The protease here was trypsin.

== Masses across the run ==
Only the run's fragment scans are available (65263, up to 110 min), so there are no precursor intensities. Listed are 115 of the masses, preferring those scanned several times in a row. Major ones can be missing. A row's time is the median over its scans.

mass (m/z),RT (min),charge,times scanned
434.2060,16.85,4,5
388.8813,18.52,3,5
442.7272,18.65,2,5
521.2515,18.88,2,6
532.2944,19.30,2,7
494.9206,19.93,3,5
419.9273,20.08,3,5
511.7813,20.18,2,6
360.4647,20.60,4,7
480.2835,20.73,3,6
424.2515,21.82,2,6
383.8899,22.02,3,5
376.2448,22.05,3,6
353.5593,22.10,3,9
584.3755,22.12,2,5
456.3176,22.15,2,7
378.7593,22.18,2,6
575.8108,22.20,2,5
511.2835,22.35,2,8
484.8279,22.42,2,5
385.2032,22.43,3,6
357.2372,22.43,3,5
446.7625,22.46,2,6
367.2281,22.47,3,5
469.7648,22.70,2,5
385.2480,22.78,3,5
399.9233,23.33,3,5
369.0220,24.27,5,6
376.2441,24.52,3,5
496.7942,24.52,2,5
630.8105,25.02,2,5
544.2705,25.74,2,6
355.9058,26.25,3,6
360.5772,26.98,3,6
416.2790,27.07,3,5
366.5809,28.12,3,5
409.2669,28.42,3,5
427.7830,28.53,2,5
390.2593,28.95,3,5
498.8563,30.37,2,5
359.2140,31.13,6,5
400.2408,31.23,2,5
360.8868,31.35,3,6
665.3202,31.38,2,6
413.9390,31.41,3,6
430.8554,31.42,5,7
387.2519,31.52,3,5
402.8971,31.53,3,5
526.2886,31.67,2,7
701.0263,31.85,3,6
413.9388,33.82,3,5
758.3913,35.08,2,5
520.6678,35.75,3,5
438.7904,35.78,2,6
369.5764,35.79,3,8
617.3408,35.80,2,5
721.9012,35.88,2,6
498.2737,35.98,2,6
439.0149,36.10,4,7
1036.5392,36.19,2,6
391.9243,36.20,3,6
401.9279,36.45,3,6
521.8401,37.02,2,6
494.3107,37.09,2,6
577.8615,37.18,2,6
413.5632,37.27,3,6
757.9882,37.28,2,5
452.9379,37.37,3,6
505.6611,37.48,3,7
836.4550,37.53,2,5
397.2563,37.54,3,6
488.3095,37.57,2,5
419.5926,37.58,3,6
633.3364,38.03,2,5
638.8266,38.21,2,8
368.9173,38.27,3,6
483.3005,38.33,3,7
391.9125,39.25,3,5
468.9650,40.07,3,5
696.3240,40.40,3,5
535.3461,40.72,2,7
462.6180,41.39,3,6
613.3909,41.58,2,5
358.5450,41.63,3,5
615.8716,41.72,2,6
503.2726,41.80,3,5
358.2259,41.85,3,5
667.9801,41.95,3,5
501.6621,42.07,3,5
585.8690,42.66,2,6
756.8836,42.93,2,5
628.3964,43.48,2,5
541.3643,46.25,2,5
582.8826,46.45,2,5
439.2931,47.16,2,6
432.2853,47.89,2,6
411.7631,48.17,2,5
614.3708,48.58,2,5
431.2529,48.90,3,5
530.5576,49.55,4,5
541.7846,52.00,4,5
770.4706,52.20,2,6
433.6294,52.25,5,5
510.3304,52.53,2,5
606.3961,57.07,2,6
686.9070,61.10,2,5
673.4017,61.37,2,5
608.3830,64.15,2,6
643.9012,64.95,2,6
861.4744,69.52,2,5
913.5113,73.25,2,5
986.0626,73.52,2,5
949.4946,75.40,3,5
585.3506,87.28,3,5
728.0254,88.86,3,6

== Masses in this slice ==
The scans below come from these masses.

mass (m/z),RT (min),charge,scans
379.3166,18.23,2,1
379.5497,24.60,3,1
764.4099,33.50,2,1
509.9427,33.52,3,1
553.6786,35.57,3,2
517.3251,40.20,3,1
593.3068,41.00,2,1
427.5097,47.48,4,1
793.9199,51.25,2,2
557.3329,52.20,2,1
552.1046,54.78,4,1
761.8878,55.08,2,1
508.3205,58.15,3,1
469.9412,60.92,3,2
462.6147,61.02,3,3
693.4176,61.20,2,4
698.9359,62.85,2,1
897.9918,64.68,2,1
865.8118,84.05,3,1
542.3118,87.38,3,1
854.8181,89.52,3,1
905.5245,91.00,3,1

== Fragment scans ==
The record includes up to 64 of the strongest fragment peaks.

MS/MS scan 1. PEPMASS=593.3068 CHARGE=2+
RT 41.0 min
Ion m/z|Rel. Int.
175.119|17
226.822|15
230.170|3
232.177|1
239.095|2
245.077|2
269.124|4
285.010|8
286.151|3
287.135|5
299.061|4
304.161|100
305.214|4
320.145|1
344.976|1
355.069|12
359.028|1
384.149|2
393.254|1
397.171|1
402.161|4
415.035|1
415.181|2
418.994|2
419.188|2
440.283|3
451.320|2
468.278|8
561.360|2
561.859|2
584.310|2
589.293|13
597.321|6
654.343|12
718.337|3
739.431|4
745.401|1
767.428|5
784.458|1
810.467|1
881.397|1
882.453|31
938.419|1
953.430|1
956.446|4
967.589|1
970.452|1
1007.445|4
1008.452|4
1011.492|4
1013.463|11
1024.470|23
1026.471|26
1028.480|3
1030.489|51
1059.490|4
Identified fragments:
- 175.12: y1 +R
- 304.16: y2 +E
- 419.19: y3 +D
- 589.29: y5 +GI
- 718.34: y6 +E
- 468.28: b1 +[TMTpro]-Y
- 597.32: b2 +E
- 654.34: b3 +G
- 767.43: b4 +I
- 882.45: b5 +D
- 1011.49: b6 +E
- 286.15: y2-18
- 287.14: y2-17
- 402.16: y3-17
- 440.28: a1
- 739.43: a4
- 245.08: internal-DE
- 415.18: internal-EGID
- 305.21: cleaved tag
Possible sequences:
#1 [TMTpro]-YEGIDER (99%)

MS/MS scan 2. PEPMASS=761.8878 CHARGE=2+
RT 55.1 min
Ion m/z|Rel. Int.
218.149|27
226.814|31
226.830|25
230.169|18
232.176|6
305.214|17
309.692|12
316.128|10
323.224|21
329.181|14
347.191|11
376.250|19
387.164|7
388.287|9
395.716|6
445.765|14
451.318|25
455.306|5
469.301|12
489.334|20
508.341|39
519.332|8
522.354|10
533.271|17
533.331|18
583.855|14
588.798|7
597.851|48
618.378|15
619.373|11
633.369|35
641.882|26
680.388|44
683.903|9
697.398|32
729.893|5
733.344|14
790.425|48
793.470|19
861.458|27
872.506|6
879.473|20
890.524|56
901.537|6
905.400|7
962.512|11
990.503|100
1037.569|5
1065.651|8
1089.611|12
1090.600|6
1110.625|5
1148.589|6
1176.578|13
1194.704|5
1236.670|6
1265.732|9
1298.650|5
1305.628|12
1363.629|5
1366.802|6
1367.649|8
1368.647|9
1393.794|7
Identified fragments: none made
Possible sequences: none found

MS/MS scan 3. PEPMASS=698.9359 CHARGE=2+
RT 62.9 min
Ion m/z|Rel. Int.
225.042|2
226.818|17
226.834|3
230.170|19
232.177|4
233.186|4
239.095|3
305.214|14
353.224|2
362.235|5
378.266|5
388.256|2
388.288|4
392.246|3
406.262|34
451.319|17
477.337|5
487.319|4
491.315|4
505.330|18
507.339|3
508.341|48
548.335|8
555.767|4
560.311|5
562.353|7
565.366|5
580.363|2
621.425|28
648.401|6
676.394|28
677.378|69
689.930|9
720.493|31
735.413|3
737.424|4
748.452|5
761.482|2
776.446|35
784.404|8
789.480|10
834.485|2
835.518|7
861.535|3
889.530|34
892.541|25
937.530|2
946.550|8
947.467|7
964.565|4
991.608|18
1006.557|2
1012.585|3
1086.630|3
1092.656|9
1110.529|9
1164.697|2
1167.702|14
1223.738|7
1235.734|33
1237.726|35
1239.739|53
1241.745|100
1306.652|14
Identified fragments:
- 451.32: y1 +K[TMTpro]
- 508.34: y2 +G
- 621.43: y3 +L
- 720.49: y4 +V
- 835.52: y5 +D
- 892.54: y6 +G
- 991.61: y7 +V
- 406.26: b1 +[TMTpro]-T
- 505.33: b2 +V
- 562.35: b3 +G
- 677.38: b4 +D
- 776.45: b5 +V
- 889.53: b6 +L
- 946.55: b7 +G
- 491.32: y2-17
- 487.32: b2-18
- 378.27: a1
- 477.34: a2
- 748.45: a5
- 861.54: a6
- 689.93: prec-18(2+)
- 305.21: cleaved tag
Possible sequences:
#1 [TMTpro]-TVGDVLGK[TMTpro] (99%)

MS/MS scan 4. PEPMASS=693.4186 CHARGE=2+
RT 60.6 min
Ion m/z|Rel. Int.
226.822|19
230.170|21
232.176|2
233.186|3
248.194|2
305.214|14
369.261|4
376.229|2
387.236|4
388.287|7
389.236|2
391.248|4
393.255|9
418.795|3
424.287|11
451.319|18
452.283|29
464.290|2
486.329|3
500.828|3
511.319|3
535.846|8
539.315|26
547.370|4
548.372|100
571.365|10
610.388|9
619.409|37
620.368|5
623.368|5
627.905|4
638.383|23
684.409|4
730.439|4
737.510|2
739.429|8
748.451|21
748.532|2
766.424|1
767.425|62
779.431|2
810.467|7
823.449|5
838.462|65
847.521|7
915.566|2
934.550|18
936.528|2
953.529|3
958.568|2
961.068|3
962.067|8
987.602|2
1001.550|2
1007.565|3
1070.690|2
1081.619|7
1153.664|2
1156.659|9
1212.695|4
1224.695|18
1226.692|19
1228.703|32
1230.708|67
Identified fragments:
- 451.32: y1 +K[TMTpro]
- 548.37: y2 +P
- 619.41: y3 +A
- 748.45: y4 +E
- 847.52: y5 +V
- 934.55: y6 +S
- 452.28: b1 +[TMTpro]-F
- 539.32: b2 +S
- 638.38: b3 +V
- 767.43: b4 +E
- 838.46: b5 +A
- 730.44: y4-18
- 620.37: b3-18
- 424.29: a1
- 511.32: a2
- 610.39: a3
- 739.43: a4
- 810.47: a5
- 684.41: prec-18(2+)
- 305.21: cleaved tag
Possible sequences:
#1 [TMTpro]-FSVEAPK[TMTpro] (99%)

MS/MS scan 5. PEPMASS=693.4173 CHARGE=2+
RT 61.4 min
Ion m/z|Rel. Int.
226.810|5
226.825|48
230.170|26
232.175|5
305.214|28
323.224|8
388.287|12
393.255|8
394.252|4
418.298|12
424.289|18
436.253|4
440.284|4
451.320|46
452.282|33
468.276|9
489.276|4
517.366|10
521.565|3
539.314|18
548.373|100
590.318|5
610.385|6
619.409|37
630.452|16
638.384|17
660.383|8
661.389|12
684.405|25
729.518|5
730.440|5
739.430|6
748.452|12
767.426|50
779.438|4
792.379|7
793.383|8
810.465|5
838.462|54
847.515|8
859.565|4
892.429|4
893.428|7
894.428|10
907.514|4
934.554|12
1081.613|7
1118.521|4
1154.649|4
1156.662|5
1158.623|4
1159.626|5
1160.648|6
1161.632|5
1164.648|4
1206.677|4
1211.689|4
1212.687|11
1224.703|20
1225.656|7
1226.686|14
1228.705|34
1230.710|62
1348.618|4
Same precursor as scan 4. Shared peaks include scan 4's b4, b5, y1, y2, y3, y4, y5 and y6.
Identified fragments:
- 451.32: y1 +K[TMTpro]
- 548.37: y2 +P
- 619.41: y3 +A
- 748.45: y4 +E
- 847.52: y5 +V
- 934.55: y6 +S
- 452.28: b1 +[TMTpro]-F
- 539.31: b2 +S
- 638.38: b3 +V
- 767.43: b4 +E
- 838.46: b5 +A
- 730.44: y4-18
- 424.29: a1
- 610.39: a3
- 739.43: a4
- 810.47: a5
- 684.41: prec-18(2+)
- 305.21: cleaved tag
Possible sequences:
#1 [TMTpro]-FSVEAPK[TMTpro] (99%)
Looks chimeric with: [TMTpro]-IVLVETSHTGNMGSVAR [z=3] - y5 489.28, b2 517.37, b3 630.45, b4 729.52, y9 892.43

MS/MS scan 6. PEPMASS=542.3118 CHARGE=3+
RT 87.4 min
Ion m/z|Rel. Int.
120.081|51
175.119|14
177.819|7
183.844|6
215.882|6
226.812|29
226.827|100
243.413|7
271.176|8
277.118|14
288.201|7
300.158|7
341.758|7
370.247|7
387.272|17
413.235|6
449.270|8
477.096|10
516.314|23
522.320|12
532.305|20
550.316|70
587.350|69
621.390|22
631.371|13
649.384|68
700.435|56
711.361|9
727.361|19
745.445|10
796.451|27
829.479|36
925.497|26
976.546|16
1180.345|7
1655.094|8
Identified fragments:
- 175.12: y1 +R
- 288.20: y2 +L
- 387.27: y3 +V
- 516.31: y4 +E
- 587.35: y5 +A
- 700.44: y6 +I
- 829.48: y7 +E
- 976.55: y8 +F
- 550.32: b3 +[TMTpro]-TGS
- 649.38: b4 +V
- 796.45: b5 +F
- 925.50: b6 +E
- 271.18: y2-17
- 370.25: y3-17
- 532.31: b3-18
- 631.37: b4-18
- 522.32: a3
- 621.39: a4
- 277.12: internal-FE
- 300.16: internal-AEV
- 120.08: imm(F)
Possible sequences:
#1 [TMTpro]-TGSVFEIAEVLR (99%)

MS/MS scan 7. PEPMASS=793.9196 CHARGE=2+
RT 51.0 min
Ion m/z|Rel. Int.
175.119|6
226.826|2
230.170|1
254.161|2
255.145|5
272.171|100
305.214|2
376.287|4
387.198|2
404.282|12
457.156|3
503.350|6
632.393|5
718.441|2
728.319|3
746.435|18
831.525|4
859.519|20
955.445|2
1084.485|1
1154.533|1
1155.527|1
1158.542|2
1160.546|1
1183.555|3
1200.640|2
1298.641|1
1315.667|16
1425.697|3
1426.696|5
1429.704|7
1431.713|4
Identified fragments:
- 175.12: y1 +R
- 272.17: y2 +P
- 387.20: y3 +D
- 728.32: y6 +PED
- 955.45: y8 +NI
- 1084.49: y9 +E
- 1183.56: y10 +V
- 404.28: b1 +[TMTpro]-V
- 503.35: b2 +V
- 632.39: b3 +E
- 746.44: b4 +N
- 859.52: b5 +I
- 1200.64: b8 +PED
- 1315.67: b9 +D
- 254.16: y2-18
- 255.15: y2-17
- 1298.64: b9-17
- 376.29: a1
- 718.44: a4
- 831.53: a5
- 457.16: internal-PEDD
- 305.21: cleaved tag
Possible sequences:
#1 [TMTpro]-VVENIPEDDPR (99%)

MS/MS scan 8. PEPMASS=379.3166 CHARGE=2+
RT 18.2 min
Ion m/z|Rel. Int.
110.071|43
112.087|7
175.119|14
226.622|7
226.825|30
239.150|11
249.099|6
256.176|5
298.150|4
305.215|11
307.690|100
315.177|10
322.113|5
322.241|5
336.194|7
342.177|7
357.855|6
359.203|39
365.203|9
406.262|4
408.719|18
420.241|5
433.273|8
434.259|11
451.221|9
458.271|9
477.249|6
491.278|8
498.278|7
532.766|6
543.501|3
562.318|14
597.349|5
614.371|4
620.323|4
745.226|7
Identified fragments: none made
Possible sequences: no reliable match

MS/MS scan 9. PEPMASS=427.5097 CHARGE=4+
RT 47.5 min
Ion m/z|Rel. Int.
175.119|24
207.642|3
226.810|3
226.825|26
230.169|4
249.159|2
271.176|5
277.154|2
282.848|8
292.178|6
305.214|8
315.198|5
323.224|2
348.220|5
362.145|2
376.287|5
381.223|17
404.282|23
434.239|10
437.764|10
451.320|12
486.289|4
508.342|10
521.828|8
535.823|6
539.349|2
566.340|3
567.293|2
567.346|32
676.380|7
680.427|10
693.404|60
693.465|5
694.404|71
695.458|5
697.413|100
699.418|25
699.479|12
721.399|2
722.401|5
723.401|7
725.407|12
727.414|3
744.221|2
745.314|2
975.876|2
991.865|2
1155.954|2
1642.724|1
Identified fragments:
- 451.32: y1 +K[TMTpro]
- 508.34: y2 +G
- 381.22: b3(2+) +[TMTpro]-HYR
- 437.76: b4(2+) +I
- 292.18: b4(3+)
- 486.29: b5(2+) +P
- 535.82: b6(2+) +V
- 305.21: cleaved tag
Possible sequences:
#1 [TMTpro]-HYRIPVEGK[TMTpro] (90%)

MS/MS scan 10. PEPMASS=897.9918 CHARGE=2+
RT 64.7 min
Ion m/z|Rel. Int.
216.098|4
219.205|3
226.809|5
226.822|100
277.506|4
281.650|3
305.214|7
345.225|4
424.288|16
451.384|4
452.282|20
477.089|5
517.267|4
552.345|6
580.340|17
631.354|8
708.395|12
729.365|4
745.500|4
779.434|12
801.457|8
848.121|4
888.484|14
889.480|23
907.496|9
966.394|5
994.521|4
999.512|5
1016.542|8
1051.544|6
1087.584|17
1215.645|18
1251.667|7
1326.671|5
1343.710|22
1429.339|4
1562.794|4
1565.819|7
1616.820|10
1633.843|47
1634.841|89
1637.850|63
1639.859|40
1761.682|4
Identified fragments:
- 345.23: y3 +LGR
- 631.35: y6 +SQA
- 801.46: y8 +GL
- 888.48: y9 +S
- 1016.54: y10 +Q
- 1087.58: y11 +A
- 1215.65: y12 +Q
- 1343.71: y13 +Q
- 452.28: b1 +[TMTpro]-F
- 580.34: b2 +Q
- 708.40: b3 +Q
- 779.43: b4 +A
- 907.50: b5 +Q
- 994.52: b6 +S
- 1051.54: b7 +G
- 1251.67: b9 +LS
- 999.51: y10-17
- 1326.67: y13-17
- 424.29: a1
- 552.35: a2
- 889.48: prec-17(2+)
- 305.21: cleaved tag
Possible sequences:
#1 [TMTpro]-FQQAQSGLSQALGR (99%)

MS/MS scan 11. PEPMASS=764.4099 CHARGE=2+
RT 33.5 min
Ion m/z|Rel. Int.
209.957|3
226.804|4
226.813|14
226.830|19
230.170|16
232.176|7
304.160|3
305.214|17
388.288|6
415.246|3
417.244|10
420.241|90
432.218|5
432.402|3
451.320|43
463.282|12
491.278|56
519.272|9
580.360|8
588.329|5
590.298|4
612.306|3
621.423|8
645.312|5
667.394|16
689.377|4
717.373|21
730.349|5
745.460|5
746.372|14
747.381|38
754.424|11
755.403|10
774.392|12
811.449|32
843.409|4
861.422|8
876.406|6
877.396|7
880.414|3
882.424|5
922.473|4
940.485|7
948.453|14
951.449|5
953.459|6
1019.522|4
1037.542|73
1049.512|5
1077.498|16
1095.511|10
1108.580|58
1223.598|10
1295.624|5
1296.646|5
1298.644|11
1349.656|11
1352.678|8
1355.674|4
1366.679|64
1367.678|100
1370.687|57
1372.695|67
Identified fragments:
- 451.32: y1 +K[TMTpro]
- 580.36: y2 +E
- 667.39: y3 +S
- 754.42: y4 +S
- 811.45: y5 +G
- 940.49: y6 +E
- 1037.54: y7 +P
- 519.27: y7(2+)
- 1108.58: y8 +A
- 420.24: b1 +[TMTpro]-D
- 491.28: b2 +A
- 588.33: b3 +P
- 717.37: b4 +E
- 774.39: b5 +G
- 861.42: b6 +S
- 948.45: b7 +S
- 1077.50: b8 +E
- 922.47: y6-18
- 1019.52: y7-18
- 843.41: b6-18
- 463.28: a2
- 689.38: a4
- 755.40: prec-18(2+)
- 305.21: cleaved tag
Possible sequences:
#1 [TMTpro]-DAPEGSSEK[TMTpro] (99%)

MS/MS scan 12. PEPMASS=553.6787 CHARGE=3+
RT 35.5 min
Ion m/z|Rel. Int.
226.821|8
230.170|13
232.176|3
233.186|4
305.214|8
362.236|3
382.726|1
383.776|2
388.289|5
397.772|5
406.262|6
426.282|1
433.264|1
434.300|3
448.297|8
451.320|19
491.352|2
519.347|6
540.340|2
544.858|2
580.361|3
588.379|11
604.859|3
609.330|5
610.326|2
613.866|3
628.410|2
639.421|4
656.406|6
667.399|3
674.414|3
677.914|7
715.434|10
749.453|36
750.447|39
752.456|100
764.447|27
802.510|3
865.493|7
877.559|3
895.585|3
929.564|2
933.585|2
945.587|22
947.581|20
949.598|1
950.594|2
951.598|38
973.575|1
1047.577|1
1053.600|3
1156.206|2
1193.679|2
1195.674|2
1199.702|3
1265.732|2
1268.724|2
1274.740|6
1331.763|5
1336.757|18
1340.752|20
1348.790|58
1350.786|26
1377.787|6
Identified fragments:
- 451.32: y1 +K[TMTpro]
- 580.36: y2 +E
- 667.40: y3 +S
- 764.45: y4 +P
- 382.73: y4(2+)
- 865.49: y5 +T
- 362.24: b1 +[TMTpro]-G
- 397.77: b2(2+) +K[TMTpro]
- 895.59: b3 +T
- 448.30: b3(2+)
- 540.34: b5(2+) +PS
- 604.86: b6(2+) +E
- 305.21: cleaved tag
Possible sequences:
#1 [TMTpro]-GK[TMTpro]TPSEK[TMTpro] (90%)

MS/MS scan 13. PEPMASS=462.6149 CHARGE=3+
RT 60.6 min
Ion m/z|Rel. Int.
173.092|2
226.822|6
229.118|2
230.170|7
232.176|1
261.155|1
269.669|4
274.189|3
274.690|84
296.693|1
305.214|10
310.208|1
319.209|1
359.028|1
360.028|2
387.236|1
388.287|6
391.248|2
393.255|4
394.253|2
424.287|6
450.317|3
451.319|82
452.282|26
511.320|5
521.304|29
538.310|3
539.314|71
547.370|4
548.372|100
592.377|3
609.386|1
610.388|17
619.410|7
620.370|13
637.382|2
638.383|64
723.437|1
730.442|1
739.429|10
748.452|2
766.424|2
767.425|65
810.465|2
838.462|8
The same neutral mass as scan 4, in a different charge state and at about the same time. The peaks in common include that scan's b2, b3, b4, b5, y1, y2, y3 and y4.
Identified fragments:
- 451.32: y1 +K[TMTpro]
- 548.37: y2 +P
- 274.69: y2(2+)
- 619.41: y3 +A
- 310.21: y3(2+)
- 748.45: y4 +E
- 452.28: b1 +[TMTpro]-F
- 539.31: b2 +S
- 638.38: b3 +V
- 767.43: b4 +E
- 838.46: b5 +A
- 730.44: y4-18
- 521.30: b2-18
- 620.37: b3-18
- 424.29: a1
- 511.32: a2
- 610.39: a3
- 739.43: a4
- 810.47: a5
- 229.12: internal-VE
- 305.21: cleaved tag
Possible sequences:
#1 [TMTpro]-FSVEAPK[TMTpro] (99%)

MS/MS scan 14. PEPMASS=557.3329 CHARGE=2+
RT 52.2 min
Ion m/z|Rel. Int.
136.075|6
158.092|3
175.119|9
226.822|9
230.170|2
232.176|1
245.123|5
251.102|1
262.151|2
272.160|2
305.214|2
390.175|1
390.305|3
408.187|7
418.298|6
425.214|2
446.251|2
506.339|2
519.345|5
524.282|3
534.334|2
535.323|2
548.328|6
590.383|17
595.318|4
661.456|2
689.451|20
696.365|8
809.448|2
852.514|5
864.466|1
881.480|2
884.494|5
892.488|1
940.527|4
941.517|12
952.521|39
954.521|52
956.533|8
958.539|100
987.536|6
Identified fragments:
- 175.12: y1 +R
- 262.15: y2 +S
- 425.21: y3 +Y
- 524.28: y4 +V
- 595.32: y5 +A
- 696.37: y6 +T
- 418.30: b1 +[TMTpro]-L
- 519.35: b2 +T
- 590.38: b3 +A
- 689.45: b4 +V
- 852.51: b5 +Y
- 158.09: y1-17
- 245.12: y2-17
- 408.19: y3-17
- 390.31: a1
- 661.46: a4
- 548.33: prec-18(2+)
- 272.16: internal-TAV
- 136.08: imm(Y)
- 305.21: cleaved tag
Possible sequences:
#1 [TMTpro]-LTAVYSR (99%)

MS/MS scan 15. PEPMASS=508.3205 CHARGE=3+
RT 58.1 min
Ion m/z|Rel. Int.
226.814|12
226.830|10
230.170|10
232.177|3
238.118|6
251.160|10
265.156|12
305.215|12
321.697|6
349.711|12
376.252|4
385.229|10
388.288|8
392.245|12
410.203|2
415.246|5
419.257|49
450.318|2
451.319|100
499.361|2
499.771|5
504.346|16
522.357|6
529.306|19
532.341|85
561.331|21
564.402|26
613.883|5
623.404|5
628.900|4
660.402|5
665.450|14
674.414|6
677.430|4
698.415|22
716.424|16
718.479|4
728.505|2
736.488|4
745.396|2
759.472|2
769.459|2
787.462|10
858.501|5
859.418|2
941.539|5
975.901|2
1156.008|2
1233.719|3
Identified fragments:
- 451.32: y1 +K[TMTpro]
- 564.40: y2 +I
- 665.45: y3 +T
- 736.49: y4 +A
- 419.26: b1 +[TMTpro]-N
- 532.34: b2 +I
- 716.42: b4 +PS
- 787.46: b5 +A
- 858.50: b6 +A
- 718.48: y4-18
- 698.42: b4-18
- 941.54: b7-18
- 504.35: a2
- 759.47: a5
- 305.22: cleaved tag
Possible sequences:
#1 [TMTpro]-NIPSAATIK[TMTpro] (99%)

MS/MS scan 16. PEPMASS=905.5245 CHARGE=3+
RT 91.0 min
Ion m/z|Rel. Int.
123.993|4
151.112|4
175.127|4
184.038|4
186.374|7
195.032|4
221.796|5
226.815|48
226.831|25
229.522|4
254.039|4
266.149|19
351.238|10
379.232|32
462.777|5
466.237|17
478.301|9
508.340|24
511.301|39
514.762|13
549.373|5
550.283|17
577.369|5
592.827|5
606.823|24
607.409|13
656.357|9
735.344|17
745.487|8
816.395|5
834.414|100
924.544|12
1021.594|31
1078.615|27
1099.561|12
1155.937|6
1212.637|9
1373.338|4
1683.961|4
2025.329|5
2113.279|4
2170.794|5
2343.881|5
Identified fragments:
- 508.34: y2 +GK[TMTpro]
- 607.41: y3 +V
- 924.54: y6 +PGY
- 462.78: y6(2+)
- 1021.59: y7 +P
- 511.30: y7(2+)
- 1078.62: y8 +G
- 735.34: b4
- 834.41: b5 +V
- 1099.56: b8 +PPA
- 1212.64: b9 +I
- 816.40: b5-18
- 266.15: internal-PPA
- 379.23: internal-PPAI
- 478.30: internal-PPAIV
- 577.37: internal-PPAIVV
Possible sequences:
#1 [TMTpro]-EADDVPPAIVVLIGPPGYVGK[TMTpro] (90%)

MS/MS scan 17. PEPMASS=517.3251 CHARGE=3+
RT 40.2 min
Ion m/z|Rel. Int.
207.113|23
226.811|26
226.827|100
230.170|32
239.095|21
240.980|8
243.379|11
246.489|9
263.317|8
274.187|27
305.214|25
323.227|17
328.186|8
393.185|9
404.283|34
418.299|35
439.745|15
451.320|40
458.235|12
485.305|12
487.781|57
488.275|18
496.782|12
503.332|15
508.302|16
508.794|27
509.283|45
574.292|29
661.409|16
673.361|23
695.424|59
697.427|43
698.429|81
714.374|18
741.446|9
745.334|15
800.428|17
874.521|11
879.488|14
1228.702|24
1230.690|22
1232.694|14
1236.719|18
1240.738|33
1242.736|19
Identified fragments: none made
Possible sequences: no confident match

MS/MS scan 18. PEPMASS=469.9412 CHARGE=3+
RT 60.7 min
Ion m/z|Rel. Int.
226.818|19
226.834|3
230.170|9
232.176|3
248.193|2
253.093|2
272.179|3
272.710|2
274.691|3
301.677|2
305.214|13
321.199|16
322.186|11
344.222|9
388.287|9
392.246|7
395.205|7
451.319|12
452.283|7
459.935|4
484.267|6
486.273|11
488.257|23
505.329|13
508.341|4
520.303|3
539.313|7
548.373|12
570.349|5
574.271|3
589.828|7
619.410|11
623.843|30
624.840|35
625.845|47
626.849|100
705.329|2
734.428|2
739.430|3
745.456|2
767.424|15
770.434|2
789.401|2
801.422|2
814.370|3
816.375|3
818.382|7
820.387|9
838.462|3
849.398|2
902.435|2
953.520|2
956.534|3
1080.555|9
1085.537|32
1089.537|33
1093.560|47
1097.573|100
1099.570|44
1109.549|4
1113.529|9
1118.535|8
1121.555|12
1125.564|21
Identified fragments:
- 451.32: y1 +K[TMTpro]
- 548.37: y2 +P
- 274.69: y2(2+)
- 619.41: y3 +A
- 770.43: y4 +E[Cation:Na]
- 956.53: y6 +SV
- 452.28: b1 +[TMTpro]-F
- 539.31: b2 +S
- 789.40: b4 +VE[Cation:Na]
- 305.21: cleaved tag
Possible sequences:
#1 [TMTpro]-FSVEAPK[TMTpro] with a sodium ion in place of a proton (+21.982 Da); the site is not settled (40%)

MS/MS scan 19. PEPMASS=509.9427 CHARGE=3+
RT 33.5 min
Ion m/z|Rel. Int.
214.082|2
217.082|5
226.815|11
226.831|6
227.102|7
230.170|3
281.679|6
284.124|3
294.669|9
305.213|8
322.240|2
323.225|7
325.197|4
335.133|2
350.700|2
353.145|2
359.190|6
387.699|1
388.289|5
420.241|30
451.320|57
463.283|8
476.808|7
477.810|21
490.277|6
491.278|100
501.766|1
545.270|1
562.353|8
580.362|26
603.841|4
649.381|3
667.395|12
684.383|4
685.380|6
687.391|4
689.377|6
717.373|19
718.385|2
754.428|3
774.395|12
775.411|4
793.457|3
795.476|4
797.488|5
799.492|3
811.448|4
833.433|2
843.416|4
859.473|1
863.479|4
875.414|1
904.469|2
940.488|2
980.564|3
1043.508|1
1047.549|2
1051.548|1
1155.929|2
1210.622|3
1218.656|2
The same neutral mass as scan 11, in a different charge state and at about the same time. Shared peaks include that scan's b4, b5, y1, y2, y3, y4, y5 and y6.
Identified fragments:
- 451.32: y1 +K[TMTpro]
- 580.36: y2 +E
- 667.40: y3 +S
- 754.43: y4 +S
- 811.45: y5 +G
- 940.49: y6 +E
- 420.24: b1 +[TMTpro]-D
- 491.28: b2 +A
- 717.37: b4 +PE
- 774.40: b5 +G
- 562.35: y2-18
- 281.68: y2-18(2+)
- 649.38: y3-18
- 325.20: y3-18(2+)
- 843.42: b6-18
- 463.28: a2
- 689.38: a4
- 217.08: internal-SE
- 227.10: internal-PE
- 284.12: internal-PEG
- 305.21: cleaved tag
Possible sequences:
#1 [TMTpro]-DAPEGSSEK[TMTpro] (99%)

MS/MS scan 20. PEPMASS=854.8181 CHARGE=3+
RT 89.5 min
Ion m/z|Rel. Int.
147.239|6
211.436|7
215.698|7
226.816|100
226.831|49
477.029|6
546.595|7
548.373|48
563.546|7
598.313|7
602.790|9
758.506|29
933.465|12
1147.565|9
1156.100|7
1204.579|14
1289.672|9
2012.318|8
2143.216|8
Identified fragments:
- 548.37: y2 +PK[TMTpro]
- 758.51: y4 +PL
- 933.47: b6
- 1147.57: b8 +VD
- 1204.58: b9 +G
Possible sequences:
#1 [TMTpro]-LNNDN[Deamidated]GVDGILVQFPLPK[TMTpro] (65%)
#2 [TMTpro]-LN[Deamidated]NDNGVDGILVQFPLPK[TMTpro] (10%)
#3 [TMTpro]-LNN[Deamidated]DNGVDGILVQFPLPK[TMTpro] (10%)
These differ only in where the modification sits.

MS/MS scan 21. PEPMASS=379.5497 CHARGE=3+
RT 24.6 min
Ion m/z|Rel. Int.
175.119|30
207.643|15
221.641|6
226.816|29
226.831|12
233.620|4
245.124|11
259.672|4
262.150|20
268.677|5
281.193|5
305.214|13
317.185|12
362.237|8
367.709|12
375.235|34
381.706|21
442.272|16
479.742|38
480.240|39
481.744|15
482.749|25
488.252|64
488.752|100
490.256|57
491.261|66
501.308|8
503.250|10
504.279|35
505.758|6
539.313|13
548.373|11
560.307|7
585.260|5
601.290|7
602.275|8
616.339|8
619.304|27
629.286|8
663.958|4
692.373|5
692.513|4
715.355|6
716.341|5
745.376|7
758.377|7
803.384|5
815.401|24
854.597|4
Identified fragments:
- 175.12: y1 +R
- 262.15: y2 +S
- 375.24: y3 +L
- 504.28: y4 +E
- 619.30: y5 +D
- 362.24: b1 +[TMTpro]-G
- 259.67: b2(2+) +R
- 317.19: b3(2+) +D
- 381.71: b4(2+) +E
- 245.12: y2-17
- 601.29: y5-18
- 602.28: y5-17
- 758.38: y6-17
- 501.31: b2-17
- 616.34: b3-17
- 745.38: b4-17
- 305.21: cleaved tag
Possible sequences:
#1 [TMTpro]-GRDELSR (99%)

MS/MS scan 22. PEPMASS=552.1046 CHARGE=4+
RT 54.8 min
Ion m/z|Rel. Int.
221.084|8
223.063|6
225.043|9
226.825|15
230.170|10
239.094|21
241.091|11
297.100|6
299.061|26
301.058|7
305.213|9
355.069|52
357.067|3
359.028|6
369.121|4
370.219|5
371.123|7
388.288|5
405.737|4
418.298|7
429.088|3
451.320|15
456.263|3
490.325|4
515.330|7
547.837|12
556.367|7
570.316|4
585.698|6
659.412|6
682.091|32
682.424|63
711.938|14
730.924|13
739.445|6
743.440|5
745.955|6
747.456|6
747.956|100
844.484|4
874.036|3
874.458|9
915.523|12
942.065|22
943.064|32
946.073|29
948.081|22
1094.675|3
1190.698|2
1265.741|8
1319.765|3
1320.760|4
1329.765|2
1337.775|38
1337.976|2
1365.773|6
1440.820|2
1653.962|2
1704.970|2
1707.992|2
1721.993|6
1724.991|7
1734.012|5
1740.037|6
Identified fragments:
- 451.32: y1 +K[TMTpro]
- 556.37: y4(2+) +IK[TMTpro]D
- 418.30: b1 +[TMTpro]-L
- 490.33: b3(2+) +K[TMTpro]E
- 1094.68: b4 +D
- 547.84: b4(2+)
- 585.70: b7(3+) +IK[TMTpro]D
- 305.21: cleaved tag
Possible sequences:
#1 [TMTpro]-LK[TMTpro]EDIK[TMTpro]DK[TMTpro] (90%)

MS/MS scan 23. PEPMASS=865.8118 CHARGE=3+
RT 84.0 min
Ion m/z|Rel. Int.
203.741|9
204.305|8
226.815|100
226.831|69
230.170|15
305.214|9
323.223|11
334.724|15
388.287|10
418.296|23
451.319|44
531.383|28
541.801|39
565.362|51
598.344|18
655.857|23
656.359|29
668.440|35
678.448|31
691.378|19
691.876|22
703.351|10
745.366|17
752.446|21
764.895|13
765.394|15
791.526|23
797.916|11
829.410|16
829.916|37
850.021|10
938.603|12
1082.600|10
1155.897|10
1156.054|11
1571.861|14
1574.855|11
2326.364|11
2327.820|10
Identified fragments:
- 451.32: y1 +K[TMTpro]
- 565.36: y2 +N
- 678.45: y3 +I
- 791.53: y4 +L
- 938.60: y5 +F
- 418.30: b1 +[TMTpro]-I
- 531.38: b2 +I
- 668.44: b3 +H
- 334.72: b3(2+)
- 1082.60: b7
- 541.80: b7(2+)
- 598.34: b8(2+) +I
- 655.86: b9(2+) +D
- 691.38: b10(2+) +A
- 764.90: b11(2+) +M[Oxidation]
- 829.41: b12(2+) +E
- 691.88: y9-18(2+)
- 305.21: cleaved tag
- 656.36: b9(2+) M+1
- 765.39: b11(2+) M+1
Possible sequences:
#1 [TMTpro]-IIHPMGEIDAM[Oxidation]EFLINK[TMTpro] (99%)

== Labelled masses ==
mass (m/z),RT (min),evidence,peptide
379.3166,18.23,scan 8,unknown
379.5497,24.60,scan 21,[TMTpro]-GRDELSR
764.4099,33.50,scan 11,[TMTpro]-DAPEGSSEK[TMTpro]
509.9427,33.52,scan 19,[TMTpro]-DAPEGSSEK[TMTpro]
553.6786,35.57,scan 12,[TMTpro]-GK[TMTpro]TPSEK[TMTpro]
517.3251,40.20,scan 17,unknown
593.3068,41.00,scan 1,[TMTpro]-YEGIDER
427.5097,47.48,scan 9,[TMTpro]-HYRIPVEGK[TMTpro]
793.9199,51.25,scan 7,[TMTpro]-VVENIPEDDPR
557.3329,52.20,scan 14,[TMTpro]-LTAVYSR
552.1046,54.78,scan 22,[TMTpro]-LK[TMTpro]EDIK[TMTpro]DK[TMTpro]
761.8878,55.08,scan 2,unknown
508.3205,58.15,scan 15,[TMTpro]-NIPSAATIK[TMTpro]
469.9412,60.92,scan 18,"[TMTpro]-FSVEAPK[TMTpro] and a sodium ion in place of a proton (+21.982 Da), position not fixed by the fragments (only a guess)"
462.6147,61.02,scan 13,[TMTpro]-FSVEAPK[TMTpro]
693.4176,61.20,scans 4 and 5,[TMTpro]-FSVEAPK[TMTpro]
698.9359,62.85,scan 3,[TMTpro]-TVGDVLGK[TMTpro]
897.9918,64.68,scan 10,[TMTpro]-FQQAQSGLSQALGR
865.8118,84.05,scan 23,[TMTpro]-IIHPMGEIDAM[Oxidation]EFLINK[TMTpro]
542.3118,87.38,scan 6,[TMTpro]-TGSVFEIAEVLR
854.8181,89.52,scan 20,[TMTpro]-LNNDN[Deamidated]GVDGILVQFPLPK[TMTpro] (site uncertain)
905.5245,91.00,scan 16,[TMTpro]-EADDVPPAIVVLIGPPGYVGK[TMTpro]